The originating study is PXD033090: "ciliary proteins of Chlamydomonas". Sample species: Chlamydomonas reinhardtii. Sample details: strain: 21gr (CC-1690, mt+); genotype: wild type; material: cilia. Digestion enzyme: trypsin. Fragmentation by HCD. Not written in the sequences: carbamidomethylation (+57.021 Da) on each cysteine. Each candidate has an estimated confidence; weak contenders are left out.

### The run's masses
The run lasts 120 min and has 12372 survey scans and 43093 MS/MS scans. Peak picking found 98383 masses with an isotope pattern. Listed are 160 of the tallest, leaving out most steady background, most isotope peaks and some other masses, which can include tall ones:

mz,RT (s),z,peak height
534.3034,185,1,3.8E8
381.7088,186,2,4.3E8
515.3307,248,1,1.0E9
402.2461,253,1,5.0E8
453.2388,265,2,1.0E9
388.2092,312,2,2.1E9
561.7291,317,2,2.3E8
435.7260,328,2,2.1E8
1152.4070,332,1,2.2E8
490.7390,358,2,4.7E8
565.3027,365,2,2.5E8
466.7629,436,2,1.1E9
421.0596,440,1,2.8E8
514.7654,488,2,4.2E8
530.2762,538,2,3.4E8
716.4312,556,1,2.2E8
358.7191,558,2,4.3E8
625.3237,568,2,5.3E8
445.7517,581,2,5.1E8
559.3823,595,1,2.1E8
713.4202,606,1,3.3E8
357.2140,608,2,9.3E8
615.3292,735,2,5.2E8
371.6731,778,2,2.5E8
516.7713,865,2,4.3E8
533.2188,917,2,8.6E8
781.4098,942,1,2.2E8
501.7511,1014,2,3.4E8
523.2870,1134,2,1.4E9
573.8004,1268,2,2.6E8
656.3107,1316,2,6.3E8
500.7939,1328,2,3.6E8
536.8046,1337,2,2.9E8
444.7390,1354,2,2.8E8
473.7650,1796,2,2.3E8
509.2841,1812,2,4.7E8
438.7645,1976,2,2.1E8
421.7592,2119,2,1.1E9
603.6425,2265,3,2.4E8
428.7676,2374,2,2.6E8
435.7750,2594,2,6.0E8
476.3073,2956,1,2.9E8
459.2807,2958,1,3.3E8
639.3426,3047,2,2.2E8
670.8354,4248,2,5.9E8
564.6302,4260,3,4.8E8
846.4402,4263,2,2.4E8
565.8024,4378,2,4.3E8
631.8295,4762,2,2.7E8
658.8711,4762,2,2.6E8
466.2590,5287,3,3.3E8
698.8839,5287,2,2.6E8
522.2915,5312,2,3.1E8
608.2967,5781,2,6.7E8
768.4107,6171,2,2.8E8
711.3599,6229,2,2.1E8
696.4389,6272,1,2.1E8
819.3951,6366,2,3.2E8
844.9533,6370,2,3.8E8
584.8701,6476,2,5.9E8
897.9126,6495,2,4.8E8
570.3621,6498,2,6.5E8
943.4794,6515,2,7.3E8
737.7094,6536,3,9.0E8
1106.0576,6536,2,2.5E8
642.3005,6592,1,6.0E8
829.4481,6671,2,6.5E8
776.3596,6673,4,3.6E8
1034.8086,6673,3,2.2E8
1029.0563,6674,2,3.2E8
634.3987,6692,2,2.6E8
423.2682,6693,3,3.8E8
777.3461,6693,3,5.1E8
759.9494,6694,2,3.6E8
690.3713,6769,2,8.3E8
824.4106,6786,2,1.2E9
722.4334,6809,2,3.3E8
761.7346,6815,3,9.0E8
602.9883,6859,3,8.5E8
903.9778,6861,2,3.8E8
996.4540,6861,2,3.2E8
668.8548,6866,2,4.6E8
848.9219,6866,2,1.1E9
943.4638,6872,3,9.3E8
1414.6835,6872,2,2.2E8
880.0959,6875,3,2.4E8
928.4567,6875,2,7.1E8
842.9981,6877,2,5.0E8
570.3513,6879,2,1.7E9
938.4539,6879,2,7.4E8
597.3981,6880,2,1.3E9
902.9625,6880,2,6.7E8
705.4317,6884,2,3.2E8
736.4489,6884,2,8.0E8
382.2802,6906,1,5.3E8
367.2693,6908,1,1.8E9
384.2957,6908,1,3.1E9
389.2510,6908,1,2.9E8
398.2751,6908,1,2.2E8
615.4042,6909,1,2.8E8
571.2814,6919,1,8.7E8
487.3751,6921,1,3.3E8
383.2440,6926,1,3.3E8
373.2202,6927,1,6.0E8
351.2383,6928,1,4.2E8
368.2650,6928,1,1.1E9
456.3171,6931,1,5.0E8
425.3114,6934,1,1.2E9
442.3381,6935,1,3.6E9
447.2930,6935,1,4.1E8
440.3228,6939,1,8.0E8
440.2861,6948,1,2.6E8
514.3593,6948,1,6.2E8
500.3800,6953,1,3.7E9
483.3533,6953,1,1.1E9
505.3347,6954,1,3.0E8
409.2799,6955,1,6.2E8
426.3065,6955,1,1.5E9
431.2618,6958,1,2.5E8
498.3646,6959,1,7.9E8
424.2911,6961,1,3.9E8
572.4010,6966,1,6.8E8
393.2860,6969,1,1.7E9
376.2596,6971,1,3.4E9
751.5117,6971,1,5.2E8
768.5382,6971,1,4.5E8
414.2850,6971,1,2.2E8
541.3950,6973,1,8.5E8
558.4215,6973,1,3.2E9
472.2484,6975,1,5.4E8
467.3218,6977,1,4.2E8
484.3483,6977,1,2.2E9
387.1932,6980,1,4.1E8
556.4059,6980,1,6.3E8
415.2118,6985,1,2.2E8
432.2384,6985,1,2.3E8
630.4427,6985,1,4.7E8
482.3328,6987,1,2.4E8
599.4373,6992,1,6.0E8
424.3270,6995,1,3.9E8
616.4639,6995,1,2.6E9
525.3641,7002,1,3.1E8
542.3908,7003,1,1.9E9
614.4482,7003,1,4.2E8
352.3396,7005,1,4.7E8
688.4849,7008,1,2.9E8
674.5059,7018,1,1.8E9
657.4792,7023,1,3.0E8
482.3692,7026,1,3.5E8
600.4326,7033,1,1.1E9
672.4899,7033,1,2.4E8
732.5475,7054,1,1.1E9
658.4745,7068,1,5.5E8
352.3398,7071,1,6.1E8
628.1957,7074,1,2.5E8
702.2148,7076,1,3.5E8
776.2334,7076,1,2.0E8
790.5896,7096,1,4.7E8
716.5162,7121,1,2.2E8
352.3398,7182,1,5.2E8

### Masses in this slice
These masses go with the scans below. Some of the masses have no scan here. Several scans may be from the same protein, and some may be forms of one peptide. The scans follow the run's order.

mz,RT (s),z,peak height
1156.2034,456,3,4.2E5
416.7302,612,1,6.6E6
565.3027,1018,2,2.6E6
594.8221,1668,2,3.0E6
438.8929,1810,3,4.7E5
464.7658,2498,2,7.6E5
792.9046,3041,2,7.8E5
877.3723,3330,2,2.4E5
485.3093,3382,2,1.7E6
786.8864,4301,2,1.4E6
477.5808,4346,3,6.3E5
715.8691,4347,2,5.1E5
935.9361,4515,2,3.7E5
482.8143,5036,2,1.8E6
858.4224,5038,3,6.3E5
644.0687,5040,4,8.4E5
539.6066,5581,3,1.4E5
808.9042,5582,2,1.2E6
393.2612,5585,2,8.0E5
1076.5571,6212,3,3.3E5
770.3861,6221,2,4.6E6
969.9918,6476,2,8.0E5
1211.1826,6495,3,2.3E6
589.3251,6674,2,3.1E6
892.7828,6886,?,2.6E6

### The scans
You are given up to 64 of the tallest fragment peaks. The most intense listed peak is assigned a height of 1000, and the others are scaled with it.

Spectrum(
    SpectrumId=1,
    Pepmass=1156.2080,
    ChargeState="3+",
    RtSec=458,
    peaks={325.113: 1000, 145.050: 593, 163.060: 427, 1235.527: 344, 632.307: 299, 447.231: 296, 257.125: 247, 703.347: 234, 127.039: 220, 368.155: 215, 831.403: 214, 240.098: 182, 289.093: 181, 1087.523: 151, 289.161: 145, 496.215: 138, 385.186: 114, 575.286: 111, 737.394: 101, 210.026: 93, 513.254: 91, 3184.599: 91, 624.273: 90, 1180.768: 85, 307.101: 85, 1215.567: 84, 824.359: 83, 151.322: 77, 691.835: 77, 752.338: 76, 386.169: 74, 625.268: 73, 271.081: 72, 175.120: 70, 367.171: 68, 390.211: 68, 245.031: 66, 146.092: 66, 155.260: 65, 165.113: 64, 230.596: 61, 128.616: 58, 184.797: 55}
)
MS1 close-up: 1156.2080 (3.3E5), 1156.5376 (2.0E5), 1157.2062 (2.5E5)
Assignment: AQQEQQQQQQQEQQQQQQQQQQAGGAGTGGR at M+1
Confidence: 80%
Competing matches: something unlisted [20%]
Source protein: PLAT domain-containing protein (CHLRE_03g166800v5, A0A2K3DWS6), if the peptide is right
Ions assigned: y1 = 175.120; internal QAG = 257.125; y3 = 289.161; y4 = 390.211; y5 = 447.231; y7 = 575.286; y8 = 632.307; y9 = 703.347; b7-NH3 = 824.359; y10 = 831.403; y12 = 1087.523; y13 = 1215.567

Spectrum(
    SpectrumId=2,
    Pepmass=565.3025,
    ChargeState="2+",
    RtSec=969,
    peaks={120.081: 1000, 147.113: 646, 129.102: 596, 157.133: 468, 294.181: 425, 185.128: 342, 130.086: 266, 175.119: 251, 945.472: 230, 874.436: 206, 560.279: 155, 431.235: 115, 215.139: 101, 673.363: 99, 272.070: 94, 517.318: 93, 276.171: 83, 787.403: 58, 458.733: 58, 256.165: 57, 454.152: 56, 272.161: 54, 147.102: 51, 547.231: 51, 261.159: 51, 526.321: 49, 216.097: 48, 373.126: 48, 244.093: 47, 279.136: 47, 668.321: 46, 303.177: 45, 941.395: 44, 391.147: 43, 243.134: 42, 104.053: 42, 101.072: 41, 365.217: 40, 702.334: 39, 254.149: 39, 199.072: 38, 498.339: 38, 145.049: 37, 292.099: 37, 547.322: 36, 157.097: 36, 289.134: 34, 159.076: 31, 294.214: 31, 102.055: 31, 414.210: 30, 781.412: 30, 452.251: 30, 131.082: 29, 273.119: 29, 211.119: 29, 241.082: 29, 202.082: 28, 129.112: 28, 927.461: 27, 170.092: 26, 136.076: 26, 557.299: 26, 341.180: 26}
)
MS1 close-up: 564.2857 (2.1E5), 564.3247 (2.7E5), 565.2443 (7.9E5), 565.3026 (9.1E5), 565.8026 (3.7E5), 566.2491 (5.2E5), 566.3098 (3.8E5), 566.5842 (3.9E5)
Assignment: ALASNLEQQR
Confidence: 99%
Source protein: PLAT domain-containing protein (CHLRE_03g166800v5, A0A2K3DWS6)
Ions assigned: imm Q = 101.072; imm E = 102.055; imm R = 129.112; a2 = 157.133; y1 = 175.119; b2 = 185.128; internal LAS-H2O = 254.149; b3 = 256.165; internal LAS = 272.161; internal ASN = 273.119; y2 = 303.177; y3-NH3 = 414.210; y3 = 431.235; y4 = 560.279; y5 = 673.363; y6 = 787.403; y7 = 874.436; y8-H2O = 927.461; y8 = 945.472

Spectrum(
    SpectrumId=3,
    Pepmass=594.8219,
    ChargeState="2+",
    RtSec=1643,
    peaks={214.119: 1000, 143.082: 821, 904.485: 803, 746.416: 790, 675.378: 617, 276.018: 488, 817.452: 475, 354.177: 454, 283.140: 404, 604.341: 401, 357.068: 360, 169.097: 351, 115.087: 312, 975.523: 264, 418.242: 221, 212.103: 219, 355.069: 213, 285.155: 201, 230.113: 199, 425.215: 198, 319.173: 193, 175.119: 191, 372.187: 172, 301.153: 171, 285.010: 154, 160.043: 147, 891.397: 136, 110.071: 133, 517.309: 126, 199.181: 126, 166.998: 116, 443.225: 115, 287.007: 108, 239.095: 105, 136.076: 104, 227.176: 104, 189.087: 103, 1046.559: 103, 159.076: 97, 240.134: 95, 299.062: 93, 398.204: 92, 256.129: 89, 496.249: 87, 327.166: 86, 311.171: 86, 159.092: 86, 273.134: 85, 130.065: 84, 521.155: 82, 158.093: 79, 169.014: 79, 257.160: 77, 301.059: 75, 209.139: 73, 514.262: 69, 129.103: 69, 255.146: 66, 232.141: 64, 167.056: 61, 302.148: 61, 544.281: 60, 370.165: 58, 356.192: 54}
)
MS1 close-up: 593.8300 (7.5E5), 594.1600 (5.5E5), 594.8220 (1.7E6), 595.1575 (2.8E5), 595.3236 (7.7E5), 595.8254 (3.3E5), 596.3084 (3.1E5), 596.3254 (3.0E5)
Assignment: AAAASAAASVVSGR
Confidence: 99%
Source protein: PLAT domain-containing protein (CHLRE_03g166800v5, A0A2K3DWS6)
Ions assigned: a2 = 115.087; b2 = 143.082; y1-NH3 = 158.093; internal AS = 159.076; y1 = 175.119; internal AAS-H2O = 212.103; b3 = 214.119; internal AAS = 230.113; y2 = 232.141; a4 = 257.160; b4 = 285.155; internal AAAS = 301.153; y3-NH3 = 302.148; y3 = 319.173; b5-H2O = 354.177; b5 = 372.187; y4 = 418.242; b6-H2O = 425.215; b6 = 443.225; b7-H2O = 496.249; b7 = 514.262; y5 = 517.309; y6 = 604.341; y7 = 675.378; y8 = 746.416; y9 = 817.452; y10 = 904.485; y11 = 975.523; y12 = 1046.559

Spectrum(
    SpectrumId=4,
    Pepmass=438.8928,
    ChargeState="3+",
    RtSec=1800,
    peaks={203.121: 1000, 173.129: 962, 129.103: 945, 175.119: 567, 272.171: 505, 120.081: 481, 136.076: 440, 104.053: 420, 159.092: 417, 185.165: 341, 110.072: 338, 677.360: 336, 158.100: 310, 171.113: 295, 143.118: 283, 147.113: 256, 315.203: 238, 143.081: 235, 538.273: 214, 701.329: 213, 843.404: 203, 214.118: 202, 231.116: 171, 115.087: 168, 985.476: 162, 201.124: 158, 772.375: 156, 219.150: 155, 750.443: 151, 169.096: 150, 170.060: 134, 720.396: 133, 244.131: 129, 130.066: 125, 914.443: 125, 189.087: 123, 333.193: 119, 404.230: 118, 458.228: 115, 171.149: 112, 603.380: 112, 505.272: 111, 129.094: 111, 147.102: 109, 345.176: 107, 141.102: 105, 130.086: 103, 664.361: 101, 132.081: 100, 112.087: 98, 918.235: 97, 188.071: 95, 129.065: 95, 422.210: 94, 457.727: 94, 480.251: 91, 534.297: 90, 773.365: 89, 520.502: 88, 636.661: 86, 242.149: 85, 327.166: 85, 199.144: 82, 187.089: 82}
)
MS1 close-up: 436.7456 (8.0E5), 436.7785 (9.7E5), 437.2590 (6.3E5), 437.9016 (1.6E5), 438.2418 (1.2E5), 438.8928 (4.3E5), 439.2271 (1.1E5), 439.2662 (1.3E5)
Assignment: MVVAAAAYHEPR
Confidence: 99%
Source protein: PLAT domain-containing protein (CHLRE_03g166800v5, A0A2K3DWS6)
Ions assigned: imm M = 104.053; imm H = 110.072; imm R-NH3 = 112.087; imm Y = 136.076; y1 = 175.119; a2 = 203.121; internal AAA = 214.118; b2 = 231.116; internal VAA = 242.149; y2 = 272.171; y7^2+ = 422.210; b9^2+ = 457.727; y4 = 538.273; y5 = 701.329; y6 = 772.375; y7 = 843.404; b9 = 914.443; y9 = 985.476

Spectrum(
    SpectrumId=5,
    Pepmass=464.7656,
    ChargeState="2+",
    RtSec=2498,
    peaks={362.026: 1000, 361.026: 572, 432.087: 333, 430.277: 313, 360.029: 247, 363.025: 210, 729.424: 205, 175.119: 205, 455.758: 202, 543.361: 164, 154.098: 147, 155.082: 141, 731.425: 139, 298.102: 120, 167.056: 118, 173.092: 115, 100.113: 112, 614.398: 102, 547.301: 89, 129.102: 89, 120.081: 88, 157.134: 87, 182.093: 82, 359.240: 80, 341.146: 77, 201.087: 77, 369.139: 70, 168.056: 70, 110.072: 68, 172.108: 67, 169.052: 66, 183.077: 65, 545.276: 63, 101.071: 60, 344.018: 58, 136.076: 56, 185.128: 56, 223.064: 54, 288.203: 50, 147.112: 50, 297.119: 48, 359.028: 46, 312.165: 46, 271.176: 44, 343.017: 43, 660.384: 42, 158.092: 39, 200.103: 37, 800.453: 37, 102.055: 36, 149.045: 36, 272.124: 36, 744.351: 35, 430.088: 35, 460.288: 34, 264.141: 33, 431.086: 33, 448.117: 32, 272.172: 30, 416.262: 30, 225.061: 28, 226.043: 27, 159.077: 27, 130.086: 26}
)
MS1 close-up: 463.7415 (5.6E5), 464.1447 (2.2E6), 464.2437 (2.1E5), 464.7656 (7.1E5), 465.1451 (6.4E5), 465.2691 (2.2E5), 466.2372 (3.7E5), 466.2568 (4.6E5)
Assignment: QADALAALR
Confidence: 99%
Source protein: PLAT domain-containing protein (CHLRE_03g166800v5, A0A2K3DWS6)
Ions assigned: a1 = 101.071; y1-NH3 = 158.092; a2 = 172.108; y1 = 175.119; b2-H2O = 182.093; b2-NH3 = 183.077; b2 = 200.103; y2-NH3 = 271.176; y2 = 288.203; b3-H2O = 297.119; b3-NH3 = 298.102; y3 = 359.240; b4-NH3 = 369.139; y4 = 430.277; precursor-H2O^2+ = 455.758; y5 = 543.361; y6 = 614.398; y7 = 729.424

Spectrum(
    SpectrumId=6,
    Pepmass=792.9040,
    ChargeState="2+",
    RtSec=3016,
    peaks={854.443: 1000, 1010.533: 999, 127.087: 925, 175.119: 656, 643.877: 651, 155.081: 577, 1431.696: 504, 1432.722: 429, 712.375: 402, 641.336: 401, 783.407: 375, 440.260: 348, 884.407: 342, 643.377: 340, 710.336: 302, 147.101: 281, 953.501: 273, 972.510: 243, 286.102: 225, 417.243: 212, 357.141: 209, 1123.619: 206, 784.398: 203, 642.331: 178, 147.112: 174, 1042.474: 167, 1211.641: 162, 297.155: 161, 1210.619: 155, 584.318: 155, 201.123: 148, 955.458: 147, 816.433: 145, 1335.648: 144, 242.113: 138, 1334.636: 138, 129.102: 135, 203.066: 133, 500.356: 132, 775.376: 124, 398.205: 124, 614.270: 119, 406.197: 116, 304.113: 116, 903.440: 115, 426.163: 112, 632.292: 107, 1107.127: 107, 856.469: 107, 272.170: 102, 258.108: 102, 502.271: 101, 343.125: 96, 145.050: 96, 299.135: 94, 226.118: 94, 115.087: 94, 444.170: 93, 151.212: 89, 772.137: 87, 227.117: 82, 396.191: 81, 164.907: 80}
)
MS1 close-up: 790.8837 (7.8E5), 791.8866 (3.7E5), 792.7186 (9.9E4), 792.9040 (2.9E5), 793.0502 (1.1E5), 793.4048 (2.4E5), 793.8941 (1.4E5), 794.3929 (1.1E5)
Assignment: SDTASLGVAAAGGSPAPR
Confidence: 99%
Source protein: PLAT domain-containing protein (CHLRE_03g166800v5, A0A2K3DWS6)
Ions assigned: y1 = 175.119; internal SL = 201.123; b2 = 203.066; internal GSP = 242.113; y2 = 272.170; b3-H2O = 286.102; internal GGSP = 299.135; b3 = 304.113; b4-H2O = 357.141; y4 = 440.260; b5-H2O = 444.170; y6 = 584.318; b7-H2O = 614.270; b7 = 632.292; y7 = 641.336; y8 = 712.375; y9 = 783.407; precursor-NH3^2+ = 784.398; y10 = 854.443; y11 = 953.501; y12 = 1010.533; y13 = 1123.619

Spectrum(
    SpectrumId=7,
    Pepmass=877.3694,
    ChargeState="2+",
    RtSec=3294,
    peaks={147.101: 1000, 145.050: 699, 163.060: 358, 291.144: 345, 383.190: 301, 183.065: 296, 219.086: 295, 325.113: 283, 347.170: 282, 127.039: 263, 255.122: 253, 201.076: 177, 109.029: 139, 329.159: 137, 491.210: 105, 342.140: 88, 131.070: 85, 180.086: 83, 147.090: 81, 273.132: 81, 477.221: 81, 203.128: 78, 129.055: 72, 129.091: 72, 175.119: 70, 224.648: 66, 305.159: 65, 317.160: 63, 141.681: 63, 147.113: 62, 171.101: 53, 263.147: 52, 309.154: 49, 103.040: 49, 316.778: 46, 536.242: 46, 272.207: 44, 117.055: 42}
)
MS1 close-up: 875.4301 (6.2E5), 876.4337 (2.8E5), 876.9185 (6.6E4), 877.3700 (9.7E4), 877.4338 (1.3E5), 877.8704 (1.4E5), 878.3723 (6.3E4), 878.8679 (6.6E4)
Assignment: no confident match

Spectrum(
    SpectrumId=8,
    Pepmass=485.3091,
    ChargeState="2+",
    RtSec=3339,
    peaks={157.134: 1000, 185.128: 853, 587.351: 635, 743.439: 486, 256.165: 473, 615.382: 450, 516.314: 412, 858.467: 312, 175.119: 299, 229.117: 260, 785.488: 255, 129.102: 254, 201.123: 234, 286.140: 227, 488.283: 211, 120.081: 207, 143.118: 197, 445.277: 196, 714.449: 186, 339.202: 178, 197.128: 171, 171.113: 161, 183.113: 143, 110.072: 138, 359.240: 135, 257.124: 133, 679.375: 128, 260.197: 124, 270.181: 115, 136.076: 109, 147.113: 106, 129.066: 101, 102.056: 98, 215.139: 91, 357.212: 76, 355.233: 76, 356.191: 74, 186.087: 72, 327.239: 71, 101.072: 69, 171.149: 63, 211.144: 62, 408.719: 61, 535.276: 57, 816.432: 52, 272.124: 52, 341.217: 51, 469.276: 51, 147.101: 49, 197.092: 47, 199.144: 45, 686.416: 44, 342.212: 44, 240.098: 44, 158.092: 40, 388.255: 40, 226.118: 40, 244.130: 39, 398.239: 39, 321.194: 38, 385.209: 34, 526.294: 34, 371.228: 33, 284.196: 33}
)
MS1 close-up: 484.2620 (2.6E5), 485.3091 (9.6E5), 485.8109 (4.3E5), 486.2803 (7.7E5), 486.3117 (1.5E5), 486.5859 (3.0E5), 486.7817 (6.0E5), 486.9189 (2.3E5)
Assignment: ALAVVAGQLK
Confidence: 99%
Source protein: PLAT domain-containing protein (CHLRE_03g166800v5, A0A2K3DWS6)
Ions assigned: imm Q = 101.072; y1-H2O = 129.102; y1 = 147.113; a2 = 157.134; b2 = 185.128; b3 = 256.165; internal AGQ = 257.124; y2 = 260.197; internal AVV = 270.181; internal LAV = 284.196; a4 = 327.239; internal AVVA = 341.217; b4 = 355.233; internal VAGQ = 356.191; y3-NH3 = 371.228; y3 = 388.255; y4 = 445.277; y5 = 516.314; y6 = 615.382; y7 = 714.449; y8 = 785.488
Further peaks fit a co-eluting peptide: LDGVVEIAR/2 at m/z 486.28, with y1 = 175.119; b2 = 229.117; b3 = 286.140; y3 = 359.240; b4 = 385.209; y4 = 488.283; y5 = 587.351; y6 = 686.416; y7 = 743.439; y8 = 858.467

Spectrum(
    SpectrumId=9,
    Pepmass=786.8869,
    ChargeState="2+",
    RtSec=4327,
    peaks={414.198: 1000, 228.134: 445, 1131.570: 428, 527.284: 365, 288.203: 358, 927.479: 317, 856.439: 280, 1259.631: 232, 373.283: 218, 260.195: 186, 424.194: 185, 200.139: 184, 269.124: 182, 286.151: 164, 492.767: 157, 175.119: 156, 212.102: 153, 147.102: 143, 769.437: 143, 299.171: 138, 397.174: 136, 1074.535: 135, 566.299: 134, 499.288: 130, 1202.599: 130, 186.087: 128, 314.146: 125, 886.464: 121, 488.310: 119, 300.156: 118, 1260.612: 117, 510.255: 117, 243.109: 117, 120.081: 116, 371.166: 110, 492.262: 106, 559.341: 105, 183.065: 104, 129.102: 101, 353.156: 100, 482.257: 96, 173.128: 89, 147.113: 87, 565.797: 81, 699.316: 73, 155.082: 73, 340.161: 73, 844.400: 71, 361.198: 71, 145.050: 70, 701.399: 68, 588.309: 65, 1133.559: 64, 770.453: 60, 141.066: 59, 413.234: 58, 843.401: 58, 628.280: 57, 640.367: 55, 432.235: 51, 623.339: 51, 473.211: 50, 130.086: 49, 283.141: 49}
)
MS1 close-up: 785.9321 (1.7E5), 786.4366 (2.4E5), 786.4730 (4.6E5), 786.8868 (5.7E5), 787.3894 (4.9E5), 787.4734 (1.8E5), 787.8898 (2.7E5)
Assignment: GAGGAGAGFAAPQQAWR
Confidence: 99%
Source protein: PLAT domain-containing protein (CHLRE_03g166800v5, A0A2K3DWS6)
Ions assigned: imm F = 120.081; y1 = 175.119; b3 = 186.087; b4 = 243.109; a5 = 286.151; b5 = 314.146; b6-H2O = 353.156; y2 = 361.198; b6 = 371.166; b7-H2O = 424.194; y3 = 432.235; b9-H2O = 628.280; b10-H2O = 699.316; y7 = 856.439; y8 = 927.479; y9 = 1074.535; y10 = 1131.570; y11 = 1202.599; y12 = 1259.631

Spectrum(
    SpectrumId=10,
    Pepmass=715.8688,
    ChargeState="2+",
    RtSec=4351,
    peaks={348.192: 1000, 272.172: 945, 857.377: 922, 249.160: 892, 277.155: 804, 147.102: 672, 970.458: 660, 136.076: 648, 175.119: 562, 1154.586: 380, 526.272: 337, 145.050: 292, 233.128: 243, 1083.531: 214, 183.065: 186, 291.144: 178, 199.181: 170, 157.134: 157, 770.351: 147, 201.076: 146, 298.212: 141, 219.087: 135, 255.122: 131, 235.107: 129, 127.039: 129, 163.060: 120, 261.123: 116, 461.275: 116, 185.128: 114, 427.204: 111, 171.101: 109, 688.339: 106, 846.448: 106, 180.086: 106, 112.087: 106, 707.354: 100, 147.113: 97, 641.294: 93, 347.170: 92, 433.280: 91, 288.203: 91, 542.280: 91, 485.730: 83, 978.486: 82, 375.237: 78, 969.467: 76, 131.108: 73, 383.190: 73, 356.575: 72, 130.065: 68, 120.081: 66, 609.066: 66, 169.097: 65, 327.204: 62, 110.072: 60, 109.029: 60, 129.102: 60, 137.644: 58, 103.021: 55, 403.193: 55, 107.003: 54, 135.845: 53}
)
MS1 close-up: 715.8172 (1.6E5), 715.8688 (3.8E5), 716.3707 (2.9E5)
Assignment: LYALLSEDVHDR
Confidence: 99%
Source protein: PLAT domain-containing protein (CHLRE_03g166800v5, A0A2K3DWS6)
Ions assigned: imm H = 110.072; imm R-NH3 = 112.087; imm Y = 136.076; internal AL-CO = 157.134; y1 = 175.119; internal AL = 185.128; internal YA = 235.107; a2 = 249.160; b2 = 277.155; internal ALL = 298.212; b3 = 348.192; y3 = 427.204; a4 = 433.280; b4 = 461.275; y8^2+ = 485.730; y4 = 526.272; y9^2+ = 542.280; y5 = 641.294; precursor-NH3^2+ = 707.354; y6 = 770.351; y7 = 857.377; y8 = 970.458; y9 = 1083.531; y10 = 1154.586

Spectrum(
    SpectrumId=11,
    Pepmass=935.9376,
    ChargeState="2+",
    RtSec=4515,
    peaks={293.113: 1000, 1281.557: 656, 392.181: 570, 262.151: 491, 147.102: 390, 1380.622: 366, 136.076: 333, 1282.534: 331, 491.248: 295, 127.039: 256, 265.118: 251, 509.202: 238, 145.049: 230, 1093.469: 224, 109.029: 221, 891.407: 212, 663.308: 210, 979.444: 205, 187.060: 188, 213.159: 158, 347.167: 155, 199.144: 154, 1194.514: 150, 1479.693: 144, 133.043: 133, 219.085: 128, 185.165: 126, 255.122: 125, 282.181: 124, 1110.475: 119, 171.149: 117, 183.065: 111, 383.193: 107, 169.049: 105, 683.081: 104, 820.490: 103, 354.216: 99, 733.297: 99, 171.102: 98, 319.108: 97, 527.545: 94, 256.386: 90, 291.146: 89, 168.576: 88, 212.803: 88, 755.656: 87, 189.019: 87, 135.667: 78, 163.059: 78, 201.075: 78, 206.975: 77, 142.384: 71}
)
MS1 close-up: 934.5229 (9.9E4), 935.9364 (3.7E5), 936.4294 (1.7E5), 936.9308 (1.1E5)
Assignment: YEVVVSTSDVEGAGTDSR
Confidence: 99%
Source protein: PLAT domain-containing protein (CHLRE_03g166800v5, A0A2K3DWS6)
Ions assigned: imm Y = 136.076; internal VV-CO = 171.149; internal VV = 199.144; y2 = 262.151; a2 = 265.118; b2 = 293.113; b3 = 392.181; b4 = 491.248; y7 = 663.308; y9 = 891.407; y11 = 1093.469; y12 = 1194.514; y13 = 1281.557; y14 = 1380.622; y15 = 1479.693

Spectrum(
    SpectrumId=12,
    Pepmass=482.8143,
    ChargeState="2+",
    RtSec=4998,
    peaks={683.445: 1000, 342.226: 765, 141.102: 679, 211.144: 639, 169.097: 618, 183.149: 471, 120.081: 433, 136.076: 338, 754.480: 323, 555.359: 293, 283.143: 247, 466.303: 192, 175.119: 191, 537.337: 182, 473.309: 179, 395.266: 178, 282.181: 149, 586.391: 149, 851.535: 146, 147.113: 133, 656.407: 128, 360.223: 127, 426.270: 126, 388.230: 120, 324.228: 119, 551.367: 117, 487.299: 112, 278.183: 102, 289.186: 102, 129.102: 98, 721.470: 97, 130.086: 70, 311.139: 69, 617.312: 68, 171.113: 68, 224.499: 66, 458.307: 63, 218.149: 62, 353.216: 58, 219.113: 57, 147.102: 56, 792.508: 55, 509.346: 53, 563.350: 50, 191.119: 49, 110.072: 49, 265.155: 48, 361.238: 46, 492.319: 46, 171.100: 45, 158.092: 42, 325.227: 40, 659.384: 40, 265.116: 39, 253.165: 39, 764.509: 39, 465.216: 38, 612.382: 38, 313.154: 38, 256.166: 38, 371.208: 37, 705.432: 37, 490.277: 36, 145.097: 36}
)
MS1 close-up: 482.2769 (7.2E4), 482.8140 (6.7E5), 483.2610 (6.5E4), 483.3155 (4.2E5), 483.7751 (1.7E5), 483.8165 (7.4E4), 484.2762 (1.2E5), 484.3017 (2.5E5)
Assignment: LPAPLLAAAK
Confidence: 99%
Source protein: PLAT domain-containing protein (CHLRE_03g166800v5, A0A2K3DWS6)
Ions assigned: y1-H2O = 129.102; y1-NH3 = 130.086; internal PA-CO = 141.102; y1 = 147.113; internal PA = 169.097; a2 = 183.149; b2 = 211.144; y2 = 218.149; internal LAA = 256.166; b3 = 282.181; y3 = 289.186; internal PLL = 324.228; y7^2+ = 342.226; y4 = 360.223; internal APLL = 395.266; y9^2+ = 426.270; internal PLLAA = 466.303; y5 = 473.309; b5 = 492.319; internal PLLAAA = 537.337; internal PAPLLA = 563.350; y6 = 586.391; y7 = 683.445; y8 = 754.480; y9 = 851.535

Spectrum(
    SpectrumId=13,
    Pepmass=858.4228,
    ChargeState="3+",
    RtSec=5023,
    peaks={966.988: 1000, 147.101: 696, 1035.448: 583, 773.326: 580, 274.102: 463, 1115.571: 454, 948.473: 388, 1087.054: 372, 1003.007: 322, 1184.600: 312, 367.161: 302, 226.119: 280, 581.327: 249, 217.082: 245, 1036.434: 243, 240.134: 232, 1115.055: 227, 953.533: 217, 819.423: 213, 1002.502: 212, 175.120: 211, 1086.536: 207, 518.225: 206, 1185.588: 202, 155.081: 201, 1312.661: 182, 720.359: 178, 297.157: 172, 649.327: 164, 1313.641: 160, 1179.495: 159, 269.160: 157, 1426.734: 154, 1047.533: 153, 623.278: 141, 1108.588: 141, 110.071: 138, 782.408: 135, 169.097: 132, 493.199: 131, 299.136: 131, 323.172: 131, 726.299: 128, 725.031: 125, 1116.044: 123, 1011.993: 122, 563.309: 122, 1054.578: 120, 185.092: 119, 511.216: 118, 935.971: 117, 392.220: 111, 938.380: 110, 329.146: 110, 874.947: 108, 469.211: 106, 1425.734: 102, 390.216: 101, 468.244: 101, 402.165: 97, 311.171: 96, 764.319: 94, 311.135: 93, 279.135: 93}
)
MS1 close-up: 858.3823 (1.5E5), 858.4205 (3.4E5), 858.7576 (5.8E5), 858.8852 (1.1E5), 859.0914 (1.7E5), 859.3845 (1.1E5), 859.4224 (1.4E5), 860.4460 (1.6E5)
Assignment: TDGAGPAAPSWHLQHVEVASSATGAR
Confidence: 99%
Source protein: PLAT domain-containing protein (CHLRE_03g166800v5, A0A2K3DWS6)
Ions assigned: imm H = 110.071; y1 = 175.120; b2 = 217.082; internal AGP = 226.119; internal PAA = 240.134; b3 = 274.102; internal AGPA = 297.157; b5 = 402.165; b8-H2O = 623.278; y7 = 649.327; y8 = 720.359; y9 = 819.423; y16^2+ = 874.947; y10 = 948.473; y18^2+ = 966.988; y19^2+ = 1002.502; y19^2+ isotope = 1003.007; y11 = 1047.533; y21^2+ = 1086.536; y22^2+ = 1115.055; y12 = 1184.600; y13 = 1312.661; y14 = 1425.734; y14 isotope = 1426.734

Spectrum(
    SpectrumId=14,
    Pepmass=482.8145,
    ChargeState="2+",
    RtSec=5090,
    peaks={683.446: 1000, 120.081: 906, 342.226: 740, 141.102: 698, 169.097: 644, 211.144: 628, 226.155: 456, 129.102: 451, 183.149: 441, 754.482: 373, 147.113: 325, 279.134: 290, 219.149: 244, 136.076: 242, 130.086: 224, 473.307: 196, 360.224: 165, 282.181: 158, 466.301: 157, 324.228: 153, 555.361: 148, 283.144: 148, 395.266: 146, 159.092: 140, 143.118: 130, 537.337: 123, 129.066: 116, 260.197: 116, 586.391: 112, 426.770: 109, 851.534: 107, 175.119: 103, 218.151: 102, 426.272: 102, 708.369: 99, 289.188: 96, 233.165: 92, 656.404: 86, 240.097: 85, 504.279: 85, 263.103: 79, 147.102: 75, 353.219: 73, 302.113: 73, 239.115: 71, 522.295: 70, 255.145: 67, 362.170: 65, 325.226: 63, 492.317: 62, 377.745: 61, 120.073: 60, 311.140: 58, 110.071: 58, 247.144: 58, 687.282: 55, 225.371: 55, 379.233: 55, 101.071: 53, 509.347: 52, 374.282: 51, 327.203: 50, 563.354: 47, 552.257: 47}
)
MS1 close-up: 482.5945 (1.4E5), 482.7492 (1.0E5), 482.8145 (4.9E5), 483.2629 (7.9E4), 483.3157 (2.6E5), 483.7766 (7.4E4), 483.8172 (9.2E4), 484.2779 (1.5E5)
The same precursor as scan 12, but 2 min later. The peaks in common include that scan's y4, y5, y6, y7, y7^2+, y8, y9 and y9^2+.
Assignment: LPAPLLAAAK
Confidence: 99%
Source protein: PLAT domain-containing protein (CHLRE_03g166800v5, A0A2K3DWS6)
Ions assigned: y1-H2O = 129.102; y1-NH3 = 130.086; internal PA-CO = 141.102; y1 = 147.113; internal PA = 169.097; a2 = 183.149; b2 = 211.144; y2 = 218.151; b3 = 282.181; y3 = 289.188; internal PLL = 324.228; internal LAAA = 327.203; y7^2+ = 342.226; y4 = 360.224; y8^2+ = 377.745; b4 = 379.233; internal APLL = 395.266; y9^2+ = 426.272; y9^2+ isotope = 426.770; internal PLLAA = 466.301; y5 = 473.307; b5 = 492.317; internal PLLAAA = 537.337; internal PAPLLA = 563.354; y6 = 586.391; y7 = 683.446; y8 = 754.482; y9 = 851.534

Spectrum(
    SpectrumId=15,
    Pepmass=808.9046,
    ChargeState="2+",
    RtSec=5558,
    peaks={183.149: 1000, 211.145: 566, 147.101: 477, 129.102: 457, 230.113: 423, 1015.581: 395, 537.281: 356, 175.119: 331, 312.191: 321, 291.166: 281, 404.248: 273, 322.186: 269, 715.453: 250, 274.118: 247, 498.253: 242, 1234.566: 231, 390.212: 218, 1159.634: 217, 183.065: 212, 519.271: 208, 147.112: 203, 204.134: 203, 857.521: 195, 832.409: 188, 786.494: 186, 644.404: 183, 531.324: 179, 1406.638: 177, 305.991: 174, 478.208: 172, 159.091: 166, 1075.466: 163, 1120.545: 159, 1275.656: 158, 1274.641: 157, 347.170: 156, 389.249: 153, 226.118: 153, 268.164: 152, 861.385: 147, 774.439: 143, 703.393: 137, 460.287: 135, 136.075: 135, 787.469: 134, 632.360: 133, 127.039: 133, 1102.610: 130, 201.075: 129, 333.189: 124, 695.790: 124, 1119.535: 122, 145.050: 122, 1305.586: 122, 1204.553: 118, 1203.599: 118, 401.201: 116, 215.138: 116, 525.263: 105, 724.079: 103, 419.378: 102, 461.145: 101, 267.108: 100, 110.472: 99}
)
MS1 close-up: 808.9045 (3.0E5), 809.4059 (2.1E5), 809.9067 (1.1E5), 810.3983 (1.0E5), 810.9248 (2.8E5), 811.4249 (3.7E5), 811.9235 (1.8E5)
Assignment: GGGGGGDGSGTAAALAALTR
Confidence: 99%
Source protein: PLAT domain-containing protein (CHLRE_03g166800v5, A0A2K3DWS6)
Ions assigned: y1 = 175.119; y3 = 389.249; y4 = 460.287; y5 = 531.324; y6 = 644.404; y7 = 715.453; y8 = 786.494; y9 = 857.521; y11 = 1015.581; y12 = 1102.610; y13 = 1159.634

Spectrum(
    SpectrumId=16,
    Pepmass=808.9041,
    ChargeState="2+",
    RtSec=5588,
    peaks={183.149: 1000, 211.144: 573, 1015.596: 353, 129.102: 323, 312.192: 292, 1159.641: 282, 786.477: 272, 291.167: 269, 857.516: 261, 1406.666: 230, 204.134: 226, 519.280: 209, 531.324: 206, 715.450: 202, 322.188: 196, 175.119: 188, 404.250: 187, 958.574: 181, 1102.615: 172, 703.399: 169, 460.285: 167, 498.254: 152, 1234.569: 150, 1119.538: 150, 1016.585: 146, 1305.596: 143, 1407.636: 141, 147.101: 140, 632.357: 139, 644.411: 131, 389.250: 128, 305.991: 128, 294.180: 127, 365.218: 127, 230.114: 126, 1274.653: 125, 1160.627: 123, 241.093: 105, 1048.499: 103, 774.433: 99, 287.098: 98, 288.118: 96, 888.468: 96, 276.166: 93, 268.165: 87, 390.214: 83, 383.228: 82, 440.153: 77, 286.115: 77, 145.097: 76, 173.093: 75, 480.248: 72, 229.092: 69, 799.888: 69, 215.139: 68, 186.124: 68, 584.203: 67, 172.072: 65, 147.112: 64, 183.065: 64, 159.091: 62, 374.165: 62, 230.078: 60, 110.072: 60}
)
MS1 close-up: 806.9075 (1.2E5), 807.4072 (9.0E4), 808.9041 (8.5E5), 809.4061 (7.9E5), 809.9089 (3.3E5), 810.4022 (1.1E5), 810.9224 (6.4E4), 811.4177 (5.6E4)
The same precursor as scan 15. Shared peaks include that scan's y5, y6, y7, y8, y9, y11, y12 and y13.
Assignment: GGGGGGDGSGTAAALAALTR
Confidence: 99%
Source protein: PLAT domain-containing protein (CHLRE_03g166800v5, A0A2K3DWS6)
Ions assigned: b3 = 172.072; y1 = 175.119; b4 = 229.092; internal GGD = 230.078; internal GTA = 230.114; y2 = 276.166; b5 = 286.115; internal GGGD = 287.098; y3 = 389.250; b7-H2O = 440.153; y4 = 460.285; y5 = 531.324; b9-H2O = 584.203; y6 = 644.411; y7 = 715.450; y8 = 786.477; precursor-H2O^2+ = 799.888; y9 = 857.516; y10 = 958.574; y11 = 1015.596; y12 = 1102.615; y13 = 1159.641; y14 = 1274.653

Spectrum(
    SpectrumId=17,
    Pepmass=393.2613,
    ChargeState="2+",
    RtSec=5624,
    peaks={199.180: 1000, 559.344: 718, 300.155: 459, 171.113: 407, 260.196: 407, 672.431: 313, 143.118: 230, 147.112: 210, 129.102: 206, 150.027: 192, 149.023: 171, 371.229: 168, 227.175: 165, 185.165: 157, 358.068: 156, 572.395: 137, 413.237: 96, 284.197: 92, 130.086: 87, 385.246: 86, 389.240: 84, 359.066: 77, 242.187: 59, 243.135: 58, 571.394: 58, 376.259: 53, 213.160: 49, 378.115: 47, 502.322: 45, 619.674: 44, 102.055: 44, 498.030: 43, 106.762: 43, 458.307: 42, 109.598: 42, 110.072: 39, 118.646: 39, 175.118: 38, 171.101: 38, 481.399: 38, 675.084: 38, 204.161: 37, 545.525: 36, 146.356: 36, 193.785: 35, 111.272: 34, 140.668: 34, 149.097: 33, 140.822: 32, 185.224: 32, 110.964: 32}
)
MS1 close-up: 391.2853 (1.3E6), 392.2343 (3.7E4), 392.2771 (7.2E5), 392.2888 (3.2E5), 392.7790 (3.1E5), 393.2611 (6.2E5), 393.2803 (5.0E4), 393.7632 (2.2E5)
Assignment: LLGLELK
Confidence: 99%
Source protein: PLAT domain-containing protein (CHLRE_03g166800v5, A0A2K3DWS6)
Ions assigned: imm E = 102.055; y1-H2O = 129.102; y1-NH3 = 130.086; internal LG-CO = 143.118; y1 = 147.112; internal LG = 171.113; a2 = 199.180; b2 = 227.175; y2-H2O = 242.187; internal LE = 243.135; y2 = 260.196; b3 = 284.197; internal GLE = 300.155; y3-H2O = 371.229; y3 = 389.240; internal LGLE = 413.237; y4 = 502.322; y5 = 559.344; y6 = 672.431

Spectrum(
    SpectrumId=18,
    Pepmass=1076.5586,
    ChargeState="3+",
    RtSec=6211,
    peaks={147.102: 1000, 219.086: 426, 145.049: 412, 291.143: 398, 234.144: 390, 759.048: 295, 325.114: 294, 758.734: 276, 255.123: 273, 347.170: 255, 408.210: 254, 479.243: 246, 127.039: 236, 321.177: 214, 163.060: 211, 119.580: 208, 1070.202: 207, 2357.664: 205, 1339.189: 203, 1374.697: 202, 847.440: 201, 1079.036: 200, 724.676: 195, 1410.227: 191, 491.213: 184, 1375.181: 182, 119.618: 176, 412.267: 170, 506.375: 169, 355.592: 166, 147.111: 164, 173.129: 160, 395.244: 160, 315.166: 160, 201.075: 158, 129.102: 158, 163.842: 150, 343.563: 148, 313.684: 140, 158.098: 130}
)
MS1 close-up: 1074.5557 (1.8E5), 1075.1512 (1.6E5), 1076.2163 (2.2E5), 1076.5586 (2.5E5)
Assignment: AALRPAGASTNVDEALRPQEATAAATAAAASSSK at M+2
Confidence: 55%
Competing matches: something unlisted [45%]
Source protein: PLAT domain-containing protein (CHLRE_03g166800v5, A0A2K3DWS6), if the peptide is right
Ions assigned: y1-H2O = 129.102; y1 = 147.111; y2 = 234.144; internal TNV = 315.166; y3 = 321.177; b4-NH3 = 395.244; y4 = 408.210; b4 = 412.267; y5 = 479.243; b17^2+ = 847.440; precursor-NH3^3+ = 1070.202

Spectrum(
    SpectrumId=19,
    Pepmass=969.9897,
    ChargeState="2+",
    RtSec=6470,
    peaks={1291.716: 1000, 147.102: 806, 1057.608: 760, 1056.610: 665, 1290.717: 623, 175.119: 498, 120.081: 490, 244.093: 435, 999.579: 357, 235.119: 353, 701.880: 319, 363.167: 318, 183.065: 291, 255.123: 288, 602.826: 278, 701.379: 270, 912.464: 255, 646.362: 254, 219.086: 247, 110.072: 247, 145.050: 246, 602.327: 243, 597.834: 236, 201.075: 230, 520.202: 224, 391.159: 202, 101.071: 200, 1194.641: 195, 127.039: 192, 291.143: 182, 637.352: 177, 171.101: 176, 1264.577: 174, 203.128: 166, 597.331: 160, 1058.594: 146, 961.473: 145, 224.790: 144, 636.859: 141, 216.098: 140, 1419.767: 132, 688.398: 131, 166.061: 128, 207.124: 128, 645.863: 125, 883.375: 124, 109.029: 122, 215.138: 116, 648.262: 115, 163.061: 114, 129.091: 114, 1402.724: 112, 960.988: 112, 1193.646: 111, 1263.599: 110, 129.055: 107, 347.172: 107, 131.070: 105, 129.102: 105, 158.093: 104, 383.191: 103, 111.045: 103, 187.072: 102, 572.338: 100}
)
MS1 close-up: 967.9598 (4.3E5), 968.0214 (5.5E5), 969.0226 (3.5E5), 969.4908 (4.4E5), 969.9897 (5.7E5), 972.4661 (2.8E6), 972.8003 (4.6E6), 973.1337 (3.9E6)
Assignment: DAGFEQPHGPLTTGILER at M+1
Confidence: 80%
Competing matches: DAGFEQ(+0.98)PHGPLTTGILER [20%]
Source protein: PLAT domain-containing protein (CHLRE_03g166800v5, A0A2K3DWS6)
Ions assigned, taking the likeliest candidate: imm Q = 101.071; imm H = 110.072; imm F = 120.081; y1-NH3 = 158.093; y1 = 175.119; b2 = 187.072; a3 = 216.098; b3 = 244.093; a4 = 363.167; b4 = 391.159; b5 = 520.202; y11^2+ = 597.331; y11^2+ isotope = 597.834; y12-H2O^2+ = 636.859; y12-NH3^2+ = 637.352; y12^2+ = 645.863; y12^2+ isotope = 646.362; b6 = 648.262; y6 = 688.398; y13-NH3^2+ = 701.379; y13-NH3^2+ isotope = 701.880; precursor-NH3^2+ = 960.988; y9 = 999.579; y10 = 1056.610; y10 isotope = 1057.608; y11 = 1193.646; y11 isotope = 1194.641; y12 = 1290.717; y12 isotope = 1291.716

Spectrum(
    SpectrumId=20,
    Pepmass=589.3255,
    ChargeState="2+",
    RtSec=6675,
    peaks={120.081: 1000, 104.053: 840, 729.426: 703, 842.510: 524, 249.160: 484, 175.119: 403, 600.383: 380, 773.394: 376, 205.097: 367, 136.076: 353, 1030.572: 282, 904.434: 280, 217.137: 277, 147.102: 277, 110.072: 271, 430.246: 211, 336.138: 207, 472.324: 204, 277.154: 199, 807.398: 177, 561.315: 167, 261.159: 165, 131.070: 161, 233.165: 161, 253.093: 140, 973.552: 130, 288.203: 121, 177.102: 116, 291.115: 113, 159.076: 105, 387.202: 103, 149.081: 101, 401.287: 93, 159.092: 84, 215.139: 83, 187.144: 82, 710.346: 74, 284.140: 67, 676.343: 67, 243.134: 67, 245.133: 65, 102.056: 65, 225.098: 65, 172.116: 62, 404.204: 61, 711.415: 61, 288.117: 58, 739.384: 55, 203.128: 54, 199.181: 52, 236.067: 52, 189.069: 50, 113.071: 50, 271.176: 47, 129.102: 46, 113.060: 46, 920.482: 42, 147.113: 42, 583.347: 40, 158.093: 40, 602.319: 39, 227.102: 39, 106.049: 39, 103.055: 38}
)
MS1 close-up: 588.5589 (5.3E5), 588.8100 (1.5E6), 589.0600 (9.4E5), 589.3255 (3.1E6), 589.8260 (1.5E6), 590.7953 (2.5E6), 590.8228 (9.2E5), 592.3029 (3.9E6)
Assignment: FGMLEQALIR
Confidence: 99%
Source protein: PLAT domain-containing protein (CHLRE_03g166800v5, A0A2K3DWS6)
Ions assigned: imm E = 102.056; imm M = 104.053; imm F = 120.081; y1-NH3 = 158.093; y1 = 175.119; a2 = 177.102; internal GM = 189.069; b2 = 205.097; internal LE-CO = 215.139; internal ML-CO = 217.137; internal LE = 243.134; internal ML = 245.133; y2-NH3 = 271.176; y2 = 288.203; b3 = 336.138; y3 = 401.287; y4 = 472.324; y5 = 600.383; y6-H2O = 711.415; y6 = 729.426; y7 = 842.510; y8 = 973.552; y9 = 1030.572

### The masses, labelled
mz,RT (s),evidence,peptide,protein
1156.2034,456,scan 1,AQQEQQQQQQQEQQQQQQQQQQAGGAGTGGR at M+1 (uncertain),"PLAT domain-containing protein (A0A2K3DWS6), if the peptide is right"
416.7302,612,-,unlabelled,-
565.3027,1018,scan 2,ALASNLEQQR,PLAT domain-containing protein (A0A2K3DWS6)
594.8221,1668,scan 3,AAAASAAASVVSGR,PLAT domain-containing protein (A0A2K3DWS6)
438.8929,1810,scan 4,MVVAAAAYHEPR,PLAT domain-containing protein (A0A2K3DWS6)
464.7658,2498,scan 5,QADALAALR,PLAT domain-containing protein (A0A2K3DWS6)
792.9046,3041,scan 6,SDTASLGVAAAGGSPAPR,PLAT domain-containing protein (A0A2K3DWS6)
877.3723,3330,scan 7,unlabelled,-
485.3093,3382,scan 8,ALAVVAGQLK,PLAT domain-containing protein (A0A2K3DWS6)
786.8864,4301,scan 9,GAGGAGAGFAAPQQAWR,PLAT domain-containing protein (A0A2K3DWS6)
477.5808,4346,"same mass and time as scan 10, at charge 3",LYALLSEDVHDR,PLAT domain-containing protein (A0A2K3DWS6)
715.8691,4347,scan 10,LYALLSEDVHDR,PLAT domain-containing protein (A0A2K3DWS6)
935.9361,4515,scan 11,YEVVVSTSDVEGAGTDSR,PLAT domain-containing protein (A0A2K3DWS6)
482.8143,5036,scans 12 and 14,LPAPLLAAAK,PLAT domain-containing protein (A0A2K3DWS6)
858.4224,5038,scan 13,TDGAGPAAPSWHLQHVEVASSATGAR,PLAT domain-containing protein (A0A2K3DWS6)
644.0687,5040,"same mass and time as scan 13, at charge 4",TDGAGPAAPSWHLQHVEVASSATGAR,PLAT domain-containing protein (A0A2K3DWS6)
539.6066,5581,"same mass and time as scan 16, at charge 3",GGGGGGDGSGTAAALAALTR,PLAT domain-containing protein (A0A2K3DWS6)
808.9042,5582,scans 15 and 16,GGGGGGDGSGTAAALAALTR,PLAT domain-containing protein (A0A2K3DWS6)
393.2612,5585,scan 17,LLGLELK,PLAT domain-containing protein (A0A2K3DWS6)
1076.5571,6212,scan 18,AALRPAGASTNVDEALRPQEATAAATAAAASSSK at M+2 (uncertain),"PLAT domain-containing protein (A0A2K3DWS6), if the peptide is right"
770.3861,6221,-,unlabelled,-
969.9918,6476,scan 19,DAGFEQPHGPLTTGILER at M+1 (uncertain),PLAT domain-containing protein (A0A2K3DWS6)
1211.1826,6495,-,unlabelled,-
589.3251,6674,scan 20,FGMLEQALIR,PLAT domain-containing protein (A0A2K3DWS6)
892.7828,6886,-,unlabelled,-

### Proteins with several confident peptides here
- Scans 2, 3, 4, 5, 6, 8, 9, 10, 11, 12, 13, 14, 15, 16, 17, 19 and 20: 15 peptides of PLAT domain-containing protein (CHLRE_03g166800v5, A0A2K3DWS6). These scans cover residues 67-73, 168-185, 210-219, 328-344, 703-720, 771-796, 999-1018, 1045-1054, 1057-1074, 1244-1257, 1457-1466, 1622-1630, 1818-1839 and 1866-1877 of its 1904 residues. Scans 1 and 18 may belong here too.